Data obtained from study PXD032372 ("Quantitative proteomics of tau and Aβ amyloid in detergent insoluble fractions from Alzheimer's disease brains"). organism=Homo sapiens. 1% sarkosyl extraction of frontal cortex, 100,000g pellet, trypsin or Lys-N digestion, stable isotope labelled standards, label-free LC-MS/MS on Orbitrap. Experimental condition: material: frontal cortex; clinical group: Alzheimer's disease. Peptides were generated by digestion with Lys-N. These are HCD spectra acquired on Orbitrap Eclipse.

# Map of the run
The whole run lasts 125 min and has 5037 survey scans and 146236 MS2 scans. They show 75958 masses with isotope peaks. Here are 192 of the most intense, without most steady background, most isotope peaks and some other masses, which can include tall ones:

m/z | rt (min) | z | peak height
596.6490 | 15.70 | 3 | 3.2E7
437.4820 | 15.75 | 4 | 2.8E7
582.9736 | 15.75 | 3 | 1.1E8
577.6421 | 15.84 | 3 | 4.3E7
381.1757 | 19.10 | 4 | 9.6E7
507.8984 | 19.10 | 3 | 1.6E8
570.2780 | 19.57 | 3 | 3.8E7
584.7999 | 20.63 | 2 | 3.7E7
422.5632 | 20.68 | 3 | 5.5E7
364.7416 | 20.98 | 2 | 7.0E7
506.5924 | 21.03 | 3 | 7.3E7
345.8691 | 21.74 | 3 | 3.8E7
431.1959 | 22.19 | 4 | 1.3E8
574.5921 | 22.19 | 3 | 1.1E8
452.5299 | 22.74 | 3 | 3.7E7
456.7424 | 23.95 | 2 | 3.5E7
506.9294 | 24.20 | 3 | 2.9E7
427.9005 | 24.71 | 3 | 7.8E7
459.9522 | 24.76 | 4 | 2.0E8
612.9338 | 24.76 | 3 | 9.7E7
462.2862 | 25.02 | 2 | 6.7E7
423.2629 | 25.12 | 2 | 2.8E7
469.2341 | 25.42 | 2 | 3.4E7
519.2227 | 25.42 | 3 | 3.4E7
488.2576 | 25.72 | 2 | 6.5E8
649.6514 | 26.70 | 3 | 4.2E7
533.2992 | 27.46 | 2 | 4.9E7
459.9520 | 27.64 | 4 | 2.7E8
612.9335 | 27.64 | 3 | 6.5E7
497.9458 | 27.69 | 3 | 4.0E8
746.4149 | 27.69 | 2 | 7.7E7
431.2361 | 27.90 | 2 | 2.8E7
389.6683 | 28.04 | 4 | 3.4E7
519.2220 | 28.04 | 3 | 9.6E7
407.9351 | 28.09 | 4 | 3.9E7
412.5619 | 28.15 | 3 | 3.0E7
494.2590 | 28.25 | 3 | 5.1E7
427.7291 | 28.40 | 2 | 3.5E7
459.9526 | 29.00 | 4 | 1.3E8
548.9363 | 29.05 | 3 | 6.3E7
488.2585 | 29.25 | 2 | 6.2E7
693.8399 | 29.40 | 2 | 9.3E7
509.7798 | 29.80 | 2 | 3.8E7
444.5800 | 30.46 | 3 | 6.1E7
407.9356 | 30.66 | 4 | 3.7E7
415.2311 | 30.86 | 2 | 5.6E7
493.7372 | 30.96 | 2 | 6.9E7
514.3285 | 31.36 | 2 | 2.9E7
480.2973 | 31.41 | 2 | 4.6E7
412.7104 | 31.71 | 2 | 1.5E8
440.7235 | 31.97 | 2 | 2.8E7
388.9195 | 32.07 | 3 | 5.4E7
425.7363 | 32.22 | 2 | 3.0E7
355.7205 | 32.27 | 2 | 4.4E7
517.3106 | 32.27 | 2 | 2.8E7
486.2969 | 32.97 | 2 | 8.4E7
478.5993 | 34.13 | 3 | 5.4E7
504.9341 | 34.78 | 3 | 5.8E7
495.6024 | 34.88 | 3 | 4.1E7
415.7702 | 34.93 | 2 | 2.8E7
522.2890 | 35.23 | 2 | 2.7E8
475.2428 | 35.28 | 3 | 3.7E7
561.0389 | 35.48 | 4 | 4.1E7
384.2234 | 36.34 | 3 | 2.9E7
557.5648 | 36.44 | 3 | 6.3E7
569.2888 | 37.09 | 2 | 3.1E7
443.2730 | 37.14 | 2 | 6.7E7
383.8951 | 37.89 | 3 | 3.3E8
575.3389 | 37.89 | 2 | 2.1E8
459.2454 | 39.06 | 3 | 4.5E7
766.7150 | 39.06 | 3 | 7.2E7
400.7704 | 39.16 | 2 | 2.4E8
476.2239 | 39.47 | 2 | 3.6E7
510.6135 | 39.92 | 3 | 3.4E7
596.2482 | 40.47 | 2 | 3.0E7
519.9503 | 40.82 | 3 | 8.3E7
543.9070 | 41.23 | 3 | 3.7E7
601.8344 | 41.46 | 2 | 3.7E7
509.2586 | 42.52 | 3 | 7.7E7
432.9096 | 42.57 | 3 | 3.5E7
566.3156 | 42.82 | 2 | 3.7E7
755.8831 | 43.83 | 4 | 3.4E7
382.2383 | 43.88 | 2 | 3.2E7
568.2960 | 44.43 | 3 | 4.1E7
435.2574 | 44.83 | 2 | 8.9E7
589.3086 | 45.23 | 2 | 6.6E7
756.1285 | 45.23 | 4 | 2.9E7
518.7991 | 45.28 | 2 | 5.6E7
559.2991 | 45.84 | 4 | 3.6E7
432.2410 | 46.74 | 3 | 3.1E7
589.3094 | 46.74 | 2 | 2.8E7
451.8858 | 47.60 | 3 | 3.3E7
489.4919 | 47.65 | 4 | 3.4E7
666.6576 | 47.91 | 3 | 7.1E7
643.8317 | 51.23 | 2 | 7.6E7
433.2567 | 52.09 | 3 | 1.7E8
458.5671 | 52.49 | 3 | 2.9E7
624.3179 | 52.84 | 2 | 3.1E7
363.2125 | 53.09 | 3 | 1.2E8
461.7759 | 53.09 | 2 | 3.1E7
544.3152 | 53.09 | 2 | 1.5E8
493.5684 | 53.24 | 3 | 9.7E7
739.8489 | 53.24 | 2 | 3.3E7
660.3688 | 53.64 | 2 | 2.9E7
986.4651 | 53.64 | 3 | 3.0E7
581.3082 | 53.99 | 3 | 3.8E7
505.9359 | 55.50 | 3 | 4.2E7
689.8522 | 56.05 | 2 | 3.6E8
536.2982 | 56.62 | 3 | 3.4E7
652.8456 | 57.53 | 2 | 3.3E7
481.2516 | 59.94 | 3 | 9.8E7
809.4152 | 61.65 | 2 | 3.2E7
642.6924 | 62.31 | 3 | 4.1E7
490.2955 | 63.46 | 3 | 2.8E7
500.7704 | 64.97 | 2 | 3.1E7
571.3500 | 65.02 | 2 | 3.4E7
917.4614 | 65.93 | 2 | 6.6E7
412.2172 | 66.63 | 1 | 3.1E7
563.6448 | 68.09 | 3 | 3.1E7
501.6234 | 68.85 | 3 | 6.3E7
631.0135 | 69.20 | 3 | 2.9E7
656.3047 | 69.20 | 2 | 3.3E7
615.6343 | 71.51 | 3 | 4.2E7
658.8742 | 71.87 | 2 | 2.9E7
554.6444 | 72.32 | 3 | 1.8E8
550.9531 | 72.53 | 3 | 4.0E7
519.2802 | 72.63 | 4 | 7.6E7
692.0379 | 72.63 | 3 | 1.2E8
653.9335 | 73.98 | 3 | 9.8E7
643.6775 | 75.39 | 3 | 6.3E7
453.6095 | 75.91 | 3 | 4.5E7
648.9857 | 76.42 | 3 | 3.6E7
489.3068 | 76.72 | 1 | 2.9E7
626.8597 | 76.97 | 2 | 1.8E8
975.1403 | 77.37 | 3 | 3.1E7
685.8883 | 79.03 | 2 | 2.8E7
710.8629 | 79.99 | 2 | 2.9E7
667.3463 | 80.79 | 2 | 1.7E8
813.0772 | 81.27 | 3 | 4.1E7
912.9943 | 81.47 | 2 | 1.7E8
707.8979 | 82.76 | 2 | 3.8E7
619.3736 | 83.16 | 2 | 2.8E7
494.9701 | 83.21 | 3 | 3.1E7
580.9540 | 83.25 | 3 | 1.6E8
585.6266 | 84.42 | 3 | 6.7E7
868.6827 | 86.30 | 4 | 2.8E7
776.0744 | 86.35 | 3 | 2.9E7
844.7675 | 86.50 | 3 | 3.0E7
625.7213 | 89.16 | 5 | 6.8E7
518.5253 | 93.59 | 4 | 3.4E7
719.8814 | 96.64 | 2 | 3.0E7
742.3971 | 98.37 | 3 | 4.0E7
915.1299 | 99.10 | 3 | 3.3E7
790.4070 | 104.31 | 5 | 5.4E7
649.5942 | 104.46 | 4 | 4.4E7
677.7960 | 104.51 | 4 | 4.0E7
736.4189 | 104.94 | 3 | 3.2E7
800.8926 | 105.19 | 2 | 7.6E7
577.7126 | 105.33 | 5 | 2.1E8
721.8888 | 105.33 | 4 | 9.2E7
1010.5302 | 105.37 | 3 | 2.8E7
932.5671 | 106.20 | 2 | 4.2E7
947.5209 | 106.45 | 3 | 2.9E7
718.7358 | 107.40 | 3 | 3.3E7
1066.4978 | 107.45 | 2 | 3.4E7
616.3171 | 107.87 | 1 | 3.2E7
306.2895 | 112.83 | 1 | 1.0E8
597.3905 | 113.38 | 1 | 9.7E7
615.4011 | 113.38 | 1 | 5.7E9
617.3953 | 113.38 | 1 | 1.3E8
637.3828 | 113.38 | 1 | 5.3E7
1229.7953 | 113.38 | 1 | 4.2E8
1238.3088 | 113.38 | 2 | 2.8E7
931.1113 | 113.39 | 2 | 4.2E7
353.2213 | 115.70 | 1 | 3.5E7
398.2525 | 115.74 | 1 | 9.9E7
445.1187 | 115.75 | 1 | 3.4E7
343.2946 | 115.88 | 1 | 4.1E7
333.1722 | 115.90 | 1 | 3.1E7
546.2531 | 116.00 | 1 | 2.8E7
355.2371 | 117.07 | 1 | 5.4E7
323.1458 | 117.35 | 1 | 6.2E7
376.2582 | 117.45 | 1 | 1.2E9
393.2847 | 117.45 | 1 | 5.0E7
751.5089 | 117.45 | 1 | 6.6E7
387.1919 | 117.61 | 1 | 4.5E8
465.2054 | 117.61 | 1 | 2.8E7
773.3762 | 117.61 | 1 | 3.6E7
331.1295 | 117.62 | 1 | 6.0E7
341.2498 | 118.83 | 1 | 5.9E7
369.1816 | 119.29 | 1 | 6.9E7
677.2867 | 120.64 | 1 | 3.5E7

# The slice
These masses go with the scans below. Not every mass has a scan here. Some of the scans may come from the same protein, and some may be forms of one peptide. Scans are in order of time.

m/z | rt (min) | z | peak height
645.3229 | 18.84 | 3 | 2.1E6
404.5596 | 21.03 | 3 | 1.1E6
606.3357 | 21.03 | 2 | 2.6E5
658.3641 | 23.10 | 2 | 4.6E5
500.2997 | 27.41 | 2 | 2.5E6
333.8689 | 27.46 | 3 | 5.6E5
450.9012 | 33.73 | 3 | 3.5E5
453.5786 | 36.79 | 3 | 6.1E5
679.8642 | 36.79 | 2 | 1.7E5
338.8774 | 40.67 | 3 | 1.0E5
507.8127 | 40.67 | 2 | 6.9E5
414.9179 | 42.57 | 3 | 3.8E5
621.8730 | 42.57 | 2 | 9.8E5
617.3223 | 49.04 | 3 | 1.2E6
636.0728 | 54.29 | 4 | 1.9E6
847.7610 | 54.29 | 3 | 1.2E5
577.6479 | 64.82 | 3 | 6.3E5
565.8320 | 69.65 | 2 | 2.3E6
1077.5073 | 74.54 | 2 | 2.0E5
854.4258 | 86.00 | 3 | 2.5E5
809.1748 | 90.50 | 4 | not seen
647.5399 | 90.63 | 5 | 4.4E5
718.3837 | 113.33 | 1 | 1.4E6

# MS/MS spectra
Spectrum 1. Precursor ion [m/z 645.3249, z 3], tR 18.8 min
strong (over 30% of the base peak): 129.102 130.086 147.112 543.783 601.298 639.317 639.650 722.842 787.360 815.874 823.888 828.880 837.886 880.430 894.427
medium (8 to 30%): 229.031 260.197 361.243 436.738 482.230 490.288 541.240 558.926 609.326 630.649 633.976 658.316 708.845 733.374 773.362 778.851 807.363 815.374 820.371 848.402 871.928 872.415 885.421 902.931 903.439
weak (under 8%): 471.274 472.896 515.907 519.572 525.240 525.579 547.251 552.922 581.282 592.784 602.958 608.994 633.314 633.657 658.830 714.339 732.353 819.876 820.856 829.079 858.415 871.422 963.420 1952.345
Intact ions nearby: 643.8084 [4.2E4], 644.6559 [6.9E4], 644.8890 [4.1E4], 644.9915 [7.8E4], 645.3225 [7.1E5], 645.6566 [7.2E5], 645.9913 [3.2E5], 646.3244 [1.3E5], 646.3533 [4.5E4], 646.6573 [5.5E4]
Peaks accounted for: y1 147.112, y2 260.197, y3 361.243, y4 490.288, y6 733.374, y7 848.402, y8 963.420, y13 2+ 732.353, y16 2+ 903.439, b4 471.274, b8 2+ 436.738, b10 2+ 543.783, b11 2+ 601.298, b12 2+ 658.316, b13 2+ 722.842, b14 2+ 787.360, b15 2+ 837.886, b16 2+ 894.427, y1-H2O 129.102, y1-NH3 130.086, b11-NH3 2+ 592.784, b13-NH3 2+ 714.339, b14-NH3 2+ 778.851, b15-H2O 2+ 828.880, b16-H2O 2+ 885.421, precursor-H2O 3+ 639.317, precursor-NH3 3+ 639.650
Putative peptide: KRGETSGRVDDNEETIK [99%]

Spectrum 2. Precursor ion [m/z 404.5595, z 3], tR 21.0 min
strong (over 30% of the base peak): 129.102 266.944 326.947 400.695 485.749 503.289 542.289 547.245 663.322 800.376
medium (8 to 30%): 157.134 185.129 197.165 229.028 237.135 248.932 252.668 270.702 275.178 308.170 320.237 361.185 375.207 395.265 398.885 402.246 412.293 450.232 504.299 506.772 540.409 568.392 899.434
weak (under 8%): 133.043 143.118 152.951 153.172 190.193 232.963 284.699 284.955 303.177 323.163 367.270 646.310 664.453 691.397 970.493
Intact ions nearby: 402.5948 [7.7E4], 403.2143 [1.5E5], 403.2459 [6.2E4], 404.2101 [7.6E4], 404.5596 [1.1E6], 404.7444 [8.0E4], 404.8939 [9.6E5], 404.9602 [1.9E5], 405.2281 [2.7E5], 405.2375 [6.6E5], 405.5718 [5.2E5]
Peaks accounted for: y3 303.177, y4 402.246, y5 503.289, y6 663.322, y7 800.376, y7 2+ 400.695, y8 899.434, y8 2+ 450.232, y9 970.493, y9 2+ 485.749, y10 2+ 542.289, b4 412.293, b5 2+ 275.178, y6-H2O 2+ 323.163, b4-NH3 395.265, precursor-NH3 3+ 398.885, internal IA-CO 157.134, internal IA 185.129, internal VH 237.135, internal AVH 308.170, immonium C(cam) 133.043
Putative peptide: KIAVHC(+57.02)TVRGA [99%]
Probably mixed in: KRIAVVGEGRE (3+), giving y3 361.185, y5 547.245, b5 568.392, y6 646.310

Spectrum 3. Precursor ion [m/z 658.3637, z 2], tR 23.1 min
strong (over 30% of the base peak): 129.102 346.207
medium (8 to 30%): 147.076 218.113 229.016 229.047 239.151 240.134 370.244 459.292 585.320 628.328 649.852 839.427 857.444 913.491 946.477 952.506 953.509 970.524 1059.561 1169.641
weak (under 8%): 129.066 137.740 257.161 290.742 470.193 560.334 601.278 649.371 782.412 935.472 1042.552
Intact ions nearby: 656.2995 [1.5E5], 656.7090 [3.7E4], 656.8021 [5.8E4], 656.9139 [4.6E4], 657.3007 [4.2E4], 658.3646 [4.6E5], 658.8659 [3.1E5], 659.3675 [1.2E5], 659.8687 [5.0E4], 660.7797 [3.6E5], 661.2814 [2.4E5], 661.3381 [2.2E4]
Peaks accounted for: y1 147.076, y2 218.113, y3 346.207, y4 459.292, y5 560.334, y8 946.477, y9 1059.561, b2 257.161, b3 370.244, b5 628.328, b7 857.444, b8 970.524, b10 1169.641, b10 2+ 585.320, y1-H2O 129.066, y9-NH3 1042.552, b2-H2O 239.151, b2-NH3 240.134, b7-H2O 839.427, b8-H2O 952.506, b8-NH3 953.509, precursor-H2O 2+ 649.371, precursor-NH3 2+ 649.852
Putative peptide: KQIEEQTIKAQ [99%]

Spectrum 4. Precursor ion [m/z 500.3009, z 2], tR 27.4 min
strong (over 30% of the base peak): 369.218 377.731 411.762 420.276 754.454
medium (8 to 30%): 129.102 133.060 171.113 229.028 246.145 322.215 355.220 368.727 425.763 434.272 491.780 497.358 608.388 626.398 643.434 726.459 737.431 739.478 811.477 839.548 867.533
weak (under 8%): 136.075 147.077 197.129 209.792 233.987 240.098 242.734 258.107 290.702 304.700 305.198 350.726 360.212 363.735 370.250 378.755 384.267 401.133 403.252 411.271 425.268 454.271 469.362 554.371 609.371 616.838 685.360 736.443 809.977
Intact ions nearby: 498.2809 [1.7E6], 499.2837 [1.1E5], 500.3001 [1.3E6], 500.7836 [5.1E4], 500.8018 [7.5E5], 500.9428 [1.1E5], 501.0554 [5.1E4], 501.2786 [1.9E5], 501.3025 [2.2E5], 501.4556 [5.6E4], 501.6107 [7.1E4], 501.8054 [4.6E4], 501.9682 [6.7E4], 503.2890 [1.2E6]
Peaks accounted for: y2 133.060, y3 246.145, b3 384.267, b4 497.358, b5 626.398, b6 754.454, b6 2+ 377.731, b7 867.533, b7 2+ 434.272, b5-H2O 608.388, b5-NH3 609.371, b5-H2O 2+ 304.700, b6-H2O 736.443, b6-NH3 737.431, b6-H2O 2+ 368.727, b6-NH3 2+ 369.218, b7-H2O 2+ 425.268, b7-NH3 2+ 425.763, b8-NH3 2+ 454.271, a4 469.362, a6 726.459, a7 839.548, precursor-NH3 2+ 491.780, internal LG 171.113, internal EQ-H2O 240.098, internal EQ 258.107
Putative peptide: KRVIEQLGG [99%]

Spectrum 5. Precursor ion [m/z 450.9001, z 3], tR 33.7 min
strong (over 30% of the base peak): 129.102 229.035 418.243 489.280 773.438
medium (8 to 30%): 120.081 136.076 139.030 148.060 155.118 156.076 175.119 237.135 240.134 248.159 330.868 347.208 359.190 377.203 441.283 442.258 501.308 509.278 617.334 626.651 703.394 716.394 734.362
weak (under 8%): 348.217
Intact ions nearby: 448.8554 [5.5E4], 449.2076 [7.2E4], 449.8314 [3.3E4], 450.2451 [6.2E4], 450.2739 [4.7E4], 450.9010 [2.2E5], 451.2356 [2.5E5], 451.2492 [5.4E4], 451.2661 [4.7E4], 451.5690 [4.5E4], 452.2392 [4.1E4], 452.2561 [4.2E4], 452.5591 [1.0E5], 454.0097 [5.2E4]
Peaks accounted for: y2 248.159, y3 377.203, y6 734.362, b3 347.208, b4 418.243, b5 489.280, b6 617.334, y3-H2O 359.190, y4-NH3 2+ 237.135, immonium F 120.081
Putative peptide: KAFAAQEDLEKT [99%]

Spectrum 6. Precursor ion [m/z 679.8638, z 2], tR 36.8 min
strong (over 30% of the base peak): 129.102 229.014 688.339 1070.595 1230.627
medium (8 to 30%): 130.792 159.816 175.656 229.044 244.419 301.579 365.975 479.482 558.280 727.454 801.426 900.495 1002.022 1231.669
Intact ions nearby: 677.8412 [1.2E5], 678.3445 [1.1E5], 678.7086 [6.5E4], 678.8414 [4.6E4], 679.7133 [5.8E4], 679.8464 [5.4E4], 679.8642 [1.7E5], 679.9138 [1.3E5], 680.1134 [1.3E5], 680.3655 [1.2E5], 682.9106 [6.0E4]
Peaks accounted for: y7 688.339, y8 801.426, y9 900.495, y11 1070.595, y12 1230.627
Putative peptide: KC(+57.02)GLVIGRGGENV [90%]

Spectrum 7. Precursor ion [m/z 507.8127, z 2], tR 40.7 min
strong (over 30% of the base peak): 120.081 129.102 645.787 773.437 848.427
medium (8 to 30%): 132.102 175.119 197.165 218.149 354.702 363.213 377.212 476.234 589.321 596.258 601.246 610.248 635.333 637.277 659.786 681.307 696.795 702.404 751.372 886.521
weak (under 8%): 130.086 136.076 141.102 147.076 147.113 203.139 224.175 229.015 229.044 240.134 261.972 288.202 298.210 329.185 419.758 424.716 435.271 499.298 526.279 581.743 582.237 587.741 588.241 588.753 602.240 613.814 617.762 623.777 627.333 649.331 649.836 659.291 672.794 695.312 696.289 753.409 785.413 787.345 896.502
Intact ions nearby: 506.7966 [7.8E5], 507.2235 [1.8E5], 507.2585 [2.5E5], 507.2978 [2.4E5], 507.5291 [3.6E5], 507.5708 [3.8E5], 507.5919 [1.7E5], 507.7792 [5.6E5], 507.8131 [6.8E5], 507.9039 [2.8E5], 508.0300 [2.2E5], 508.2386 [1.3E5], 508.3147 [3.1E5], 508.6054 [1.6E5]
Peaks accounted for: y1 147.113, y2 218.149, y4 476.234, y5 589.321, y6 702.404, y7 773.437, y8 886.521, y1-H2O 129.102, y1-NH3 130.086, y3-H2O 329.185, b2-H2O 224.175, precursor-NH3 2+ 499.298
Putative peptide: KIALLEEAK [99%]
Probably mixed in: KARYPHLGQKPGGSDFLR (4+), giving y1 175.119, y2 288.202, y3 435.271, y7 751.372, b6 753.409, y8 848.427

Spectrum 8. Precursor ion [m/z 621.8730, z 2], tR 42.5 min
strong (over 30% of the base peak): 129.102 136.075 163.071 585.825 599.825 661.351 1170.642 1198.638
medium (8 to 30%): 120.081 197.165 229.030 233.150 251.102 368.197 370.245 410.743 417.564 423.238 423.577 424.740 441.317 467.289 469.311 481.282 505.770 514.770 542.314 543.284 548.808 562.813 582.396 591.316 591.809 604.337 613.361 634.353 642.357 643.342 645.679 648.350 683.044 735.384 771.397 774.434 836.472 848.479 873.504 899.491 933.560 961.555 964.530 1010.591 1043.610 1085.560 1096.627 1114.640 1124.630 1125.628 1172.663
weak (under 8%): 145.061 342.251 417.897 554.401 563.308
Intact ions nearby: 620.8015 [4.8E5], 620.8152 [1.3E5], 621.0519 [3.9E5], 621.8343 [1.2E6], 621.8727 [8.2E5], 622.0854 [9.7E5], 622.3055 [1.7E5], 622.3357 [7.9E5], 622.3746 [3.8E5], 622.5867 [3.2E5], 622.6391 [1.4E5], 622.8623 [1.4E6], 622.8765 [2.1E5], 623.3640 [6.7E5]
Peaks accounted for: y2 233.150, y7 661.351, y8 774.434, y9 873.504, y11 1043.610, y12 1114.640, b4 370.245, b5 469.311, b6 582.396, b11 1010.591, y7-H2O 643.342, y12-H2O 1096.627, a4 342.251, a5 441.317, a6 554.401, precursor-NH3 2+ 613.361
Putative peptide: KAGLVIGKGGETI [99%]
Probably mixed in: KERVEEKEGIPPQQQRLIYSG (4+), giving y2 163.071, b5 642.357, b6 771.397, b7 899.491, b9 1085.560, b10 1198.638

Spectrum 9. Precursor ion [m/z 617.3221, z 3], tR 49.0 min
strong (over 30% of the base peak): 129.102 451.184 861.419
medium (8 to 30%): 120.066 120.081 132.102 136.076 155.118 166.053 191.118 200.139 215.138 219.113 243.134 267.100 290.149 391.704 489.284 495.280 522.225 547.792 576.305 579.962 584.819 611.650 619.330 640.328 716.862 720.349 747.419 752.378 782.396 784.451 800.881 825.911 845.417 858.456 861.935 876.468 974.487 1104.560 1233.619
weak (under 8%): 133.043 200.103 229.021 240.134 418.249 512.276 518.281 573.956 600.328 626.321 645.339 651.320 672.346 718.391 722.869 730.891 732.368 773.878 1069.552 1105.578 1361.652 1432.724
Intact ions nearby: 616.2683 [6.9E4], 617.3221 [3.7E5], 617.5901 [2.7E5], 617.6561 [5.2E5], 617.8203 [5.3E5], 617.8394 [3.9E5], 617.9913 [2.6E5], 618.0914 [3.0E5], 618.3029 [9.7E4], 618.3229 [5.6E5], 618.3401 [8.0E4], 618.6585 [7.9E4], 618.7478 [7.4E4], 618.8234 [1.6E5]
Compared with scan 5, this peptide measures about 499.27 Da heavier. Recurring here: scan 5's b4 and b5. Moved by the same mass: that scan's y2 to 747.419 (y6 here), y3 to 876.468 (y7 here), y6 to 1233.619 (y10 here).
Peaks accounted for: y1 132.102, y4 518.281, y5 619.330, y6 747.419, y7 876.468, y8 2+ 495.280, y9 1104.560, y10 1233.619, y12 1432.724, y12 2+ 716.862, y13 2+ 752.378, y14 2+ 825.911, b2 200.139, b4 418.249, b5 489.284, b8 861.419, b9 974.487, b13 2+ 730.891, y2-H2O 243.134, y7-H2O 858.456, y11-H2O 2+ 672.346, precursor-NH3 3+ 611.650, internal AFA 290.149, immonium F 120.081
Putative peptide: KAFAAQEDLEKTKEEL [99%]

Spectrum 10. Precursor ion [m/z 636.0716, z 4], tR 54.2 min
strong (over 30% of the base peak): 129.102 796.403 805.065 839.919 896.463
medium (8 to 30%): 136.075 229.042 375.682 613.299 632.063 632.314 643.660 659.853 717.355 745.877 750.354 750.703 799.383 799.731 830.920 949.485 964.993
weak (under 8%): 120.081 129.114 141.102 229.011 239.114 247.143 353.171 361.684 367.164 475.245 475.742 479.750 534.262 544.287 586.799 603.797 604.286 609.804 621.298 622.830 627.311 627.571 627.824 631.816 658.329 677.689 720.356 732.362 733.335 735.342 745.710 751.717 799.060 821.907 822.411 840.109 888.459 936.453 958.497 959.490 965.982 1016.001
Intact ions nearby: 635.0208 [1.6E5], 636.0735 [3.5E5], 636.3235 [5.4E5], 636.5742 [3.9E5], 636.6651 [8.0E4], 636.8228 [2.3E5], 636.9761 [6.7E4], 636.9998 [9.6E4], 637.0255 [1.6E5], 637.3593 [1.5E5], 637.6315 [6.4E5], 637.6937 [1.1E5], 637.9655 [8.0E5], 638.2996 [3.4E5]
Peaks accounted for: y6 534.262, y7 621.298, y8 720.356, y10 936.453, y13 2+ 659.853, y15 2+ 745.877, y16 2+ 796.403, y17 2+ 839.919, y18 2+ 896.463, y19 2+ 964.993, y19 3+ 643.660, y22 3+ 750.703, y23 3+ 805.065, b5 613.299, b6 750.354, b6 2+ 375.682, b8 2+ 475.742, y17-H2O 2+ 830.920, b6-NH3 733.335, b6-NH3 2+ 367.164, precursor-NH3 4+ 631.816, internal TH 239.114, immonium R 129.114, immonium Y 136.075, precursor-NH3 4+ isotope 632.063, precursor-NH3 4+ 2nd isotope 632.314
Putative peptide: KYGYTHLSTGDLLRSEVSSGSARG [99%]

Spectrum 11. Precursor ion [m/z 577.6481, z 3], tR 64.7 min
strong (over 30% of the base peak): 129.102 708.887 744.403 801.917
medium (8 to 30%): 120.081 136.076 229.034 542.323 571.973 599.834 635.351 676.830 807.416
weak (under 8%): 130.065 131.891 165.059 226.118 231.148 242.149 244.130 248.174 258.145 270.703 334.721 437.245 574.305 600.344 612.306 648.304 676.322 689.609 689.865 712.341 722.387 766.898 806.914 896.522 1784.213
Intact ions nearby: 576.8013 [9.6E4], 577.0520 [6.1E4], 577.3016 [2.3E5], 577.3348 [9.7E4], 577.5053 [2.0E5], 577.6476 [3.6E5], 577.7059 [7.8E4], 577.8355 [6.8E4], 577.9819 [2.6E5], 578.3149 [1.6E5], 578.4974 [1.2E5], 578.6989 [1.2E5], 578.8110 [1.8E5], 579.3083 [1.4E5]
Peaks accounted for: y10 2+ 542.323, y11 2+ 599.834, y12 2+ 635.351, y13 2+ 708.887, y14 2+ 744.403, y15 2+ 801.917, b2 244.130, b6 648.304, b2-H2O 226.118, precursor-NH3 3+ 571.973, internal QI 242.149, immonium F 120.081
Putative peptide: KDAFADAVQRARQIAA [90%]

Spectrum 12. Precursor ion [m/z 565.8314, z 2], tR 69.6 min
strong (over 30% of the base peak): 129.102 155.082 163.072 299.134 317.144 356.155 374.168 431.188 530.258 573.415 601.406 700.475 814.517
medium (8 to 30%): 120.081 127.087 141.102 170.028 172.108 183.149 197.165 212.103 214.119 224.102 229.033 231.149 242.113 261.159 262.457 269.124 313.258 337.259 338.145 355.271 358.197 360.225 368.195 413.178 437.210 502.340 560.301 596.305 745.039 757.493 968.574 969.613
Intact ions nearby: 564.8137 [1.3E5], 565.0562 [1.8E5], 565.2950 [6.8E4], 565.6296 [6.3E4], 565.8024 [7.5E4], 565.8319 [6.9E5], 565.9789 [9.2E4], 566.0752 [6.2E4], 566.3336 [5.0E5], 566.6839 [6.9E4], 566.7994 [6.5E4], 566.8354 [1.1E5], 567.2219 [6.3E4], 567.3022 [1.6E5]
Peaks accounted for: y2 163.072, y4 317.144, y5 374.168, y6 431.188, y7 530.258, b3 355.271, b4 502.340, b5 601.406, b6 700.475, b7 757.493, b8 814.517, b10 968.574, y4-H2O 299.134, y5-H2O 356.155, y6-H2O 413.178, b3-H2O 337.259, a5 573.415, internal GP-CO 127.087, internal GP 155.082, internal GGP 212.103, internal VGG 214.119, internal PGS-H2O 224.102, internal PGS 242.113, internal IF 261.159, internal GGPG 269.124, internal IFV 360.225, immonium F 120.081
Putative peptide: KIIFVVGGPGSG [99%]

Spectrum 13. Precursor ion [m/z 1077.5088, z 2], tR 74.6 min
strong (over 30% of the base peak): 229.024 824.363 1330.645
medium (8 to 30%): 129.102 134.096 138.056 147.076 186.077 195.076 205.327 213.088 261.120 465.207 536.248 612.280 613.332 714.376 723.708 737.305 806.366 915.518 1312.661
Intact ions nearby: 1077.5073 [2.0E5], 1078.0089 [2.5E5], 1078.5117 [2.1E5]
Peaks accounted for: y1 147.076, y3 261.120, y5 465.207, y6 612.280, y8 824.363, b7 613.332, b8 714.376, b14 1330.645, b14-H2O 1312.661, internal PD 213.088
Putative peptide: KIGGDAATTVNNSTPDFGFGGQ [90%]

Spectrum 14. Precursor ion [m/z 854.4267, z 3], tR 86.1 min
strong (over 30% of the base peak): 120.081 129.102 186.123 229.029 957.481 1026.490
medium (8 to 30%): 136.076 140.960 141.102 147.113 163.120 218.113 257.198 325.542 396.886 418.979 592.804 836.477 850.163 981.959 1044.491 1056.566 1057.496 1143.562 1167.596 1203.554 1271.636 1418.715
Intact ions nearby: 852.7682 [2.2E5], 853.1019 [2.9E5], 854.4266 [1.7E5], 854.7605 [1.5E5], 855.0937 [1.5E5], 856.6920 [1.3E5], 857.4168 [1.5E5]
Peaks accounted for: y1 147.113, y9 1056.566, y10 2+ 592.804, y11 1271.636, y12 1418.715, b1 186.123, b9 957.481, b10 1044.491, b11 1143.562, y1-H2O 129.102, y10-NH3 1167.596, b10-H2O 1026.490, a2 257.198, immonium F 120.081
Putative peptide: (+57.02)-KVNAEGSVDSVFSQVC(+57.02)THLDALK [30%] or something else [70%]

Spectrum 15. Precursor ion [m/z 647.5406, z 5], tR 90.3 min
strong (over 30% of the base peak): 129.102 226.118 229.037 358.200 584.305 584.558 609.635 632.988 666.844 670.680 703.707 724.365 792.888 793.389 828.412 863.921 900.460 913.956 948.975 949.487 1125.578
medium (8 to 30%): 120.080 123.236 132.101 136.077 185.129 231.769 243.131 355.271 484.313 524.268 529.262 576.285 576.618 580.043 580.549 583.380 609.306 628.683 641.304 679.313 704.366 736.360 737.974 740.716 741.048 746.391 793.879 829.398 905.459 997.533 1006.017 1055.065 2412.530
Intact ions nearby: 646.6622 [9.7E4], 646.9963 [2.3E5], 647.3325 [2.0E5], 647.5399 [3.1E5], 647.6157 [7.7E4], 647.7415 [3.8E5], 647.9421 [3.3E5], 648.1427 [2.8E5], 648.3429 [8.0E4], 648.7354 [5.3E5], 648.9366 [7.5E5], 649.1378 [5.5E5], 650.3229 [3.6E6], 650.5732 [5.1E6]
Peaks accounted for: y11 2+ 666.844, y12 2+ 724.365, y13 2+ 792.888, y14 2+ 828.412, y15 2+ 863.921, y15 3+ 576.285, y16 3+ 609.306, y17 2+ 948.975, y17 3+ 632.988, y18 3+ 670.680, y19 2+ 1055.065, y19 3+ 703.707, y20 3+ 746.391, b3 355.271, b4 484.313, b5 583.380, b8 900.460, b9 997.533, b10 1125.578, internal LA 185.129, internal PQ 226.118, immonium Y 136.077, y15 3+ isotope 576.618, y13 2+ isotope 793.389
Putative peptide: KLLEVSDDPQVLAVAAHDVGEYVRHYPRG [99%]

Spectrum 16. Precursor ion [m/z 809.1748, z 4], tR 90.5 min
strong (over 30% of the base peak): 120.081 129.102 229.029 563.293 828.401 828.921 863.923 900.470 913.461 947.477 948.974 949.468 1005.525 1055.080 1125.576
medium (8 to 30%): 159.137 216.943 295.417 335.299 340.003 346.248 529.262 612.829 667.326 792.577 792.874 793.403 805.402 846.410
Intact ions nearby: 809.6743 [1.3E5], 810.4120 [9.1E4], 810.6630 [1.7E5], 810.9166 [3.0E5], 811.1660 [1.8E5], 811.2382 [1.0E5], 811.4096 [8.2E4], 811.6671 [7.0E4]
The same neutral mass as scan 15, in a different charge state and at about the same time. Shared peaks include scan 15's b8, b10, y13 2+, y14 2+, y15 2+ and y17 2+.
Peaks accounted for: y13 2+ 792.874, y14 2+ 828.401, y15 2+ 863.923, y16 2+ 913.461, y17 2+ 948.974, y18 2+ 1005.525, b8 900.470, b10 1125.576, b10 2+ 563.293, b11 2+ 612.829
Putative peptide: KLLEVSDDPQVLAVAAHDVGEYVRHYPRG [90%]

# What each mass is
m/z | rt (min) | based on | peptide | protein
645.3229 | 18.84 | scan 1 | KRGETSGRVDDNEETIK | AK1
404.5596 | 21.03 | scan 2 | KIAVHC(+57.02)TVRGA | RPL11
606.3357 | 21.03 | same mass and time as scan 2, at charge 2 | KIAVHC(+57.02)TVRGA | RPL11
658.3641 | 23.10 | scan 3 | KQIEEQTIKAQ | RDX
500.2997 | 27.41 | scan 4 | KRVIEQLGG | ATP6V1H
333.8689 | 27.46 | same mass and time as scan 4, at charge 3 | KRVIEQLGG | ATP6V1H
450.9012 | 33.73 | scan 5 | KAFAAQEDLEKT | RDX
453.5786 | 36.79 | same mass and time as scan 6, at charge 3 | KC(+57.02)GLVIGRGGENV | KHSRP
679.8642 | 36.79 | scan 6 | KC(+57.02)GLVIGRGGENV | KHSRP
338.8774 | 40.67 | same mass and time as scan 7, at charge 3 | KIALLEEAK | RDX
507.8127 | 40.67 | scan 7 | KIALLEEAK | RDX
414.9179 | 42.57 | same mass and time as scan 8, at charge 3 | KAGLVIGKGGETI | KHSRP (or a close relative)
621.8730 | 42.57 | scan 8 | KAGLVIGKGGETI | KHSRP (or a close relative)
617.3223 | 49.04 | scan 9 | KAFAAQEDLEKTKEEL | RDX
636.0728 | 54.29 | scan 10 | KYGYTHLSTGDLLRSEVSSGSARG | AK1
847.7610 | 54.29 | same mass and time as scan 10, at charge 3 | KYGYTHLSTGDLLRSEVSSGSARG | AK1
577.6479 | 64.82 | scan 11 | KDAFADAVQRARQIAA | KHSRP
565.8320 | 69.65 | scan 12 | KIIFVVGGPGSG | AK1
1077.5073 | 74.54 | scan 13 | KIGGDAATTVNNSTPDFGFGGQ | KHSRP
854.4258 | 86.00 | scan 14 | (+57.02)-KVNAEGSVDSVFSQVC(+57.02)THLDALK (only a guess) | AK1, if the peptide is right
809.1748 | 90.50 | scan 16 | KLLEVSDDPQVLAVAAHDVGEYVRHYPRG | ATP6V1H
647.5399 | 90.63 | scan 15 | KLLEVSDDPQVLAVAAHDVGEYVRHYPRG | ATP6V1H
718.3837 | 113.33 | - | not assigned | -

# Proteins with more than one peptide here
- Scans 1, 10 and 12: 3 peptides of Adenylate kinase isoenzyme 1 (AK1, P00568). These scans cover residues 9-20, 31-54 and 131-147 of its 194 residues. Scan 14 may belong here too.
- Scans 3, 5, 7 and 9: 4 peptides of Radixin (RDX, P35241). These scans cover residues 352-362, 427-435 and 448-463 of its 583 residues.
- Scans 4, 15 and 16: 2 peptides of V-type proton ATPase subunit H (ATP6V1H, Q9UI12). These scans cover residues 396-433 of its 483 residues.
- Scans 6, 8, 11 and 13: 4 peptides of Far upstream element-binding protein 2 (KHSRP, Q92945). These scans cover residues 71-108, 244-256 and 435-447 of its 711 residues. 1 of the peptides could also come from a close relative.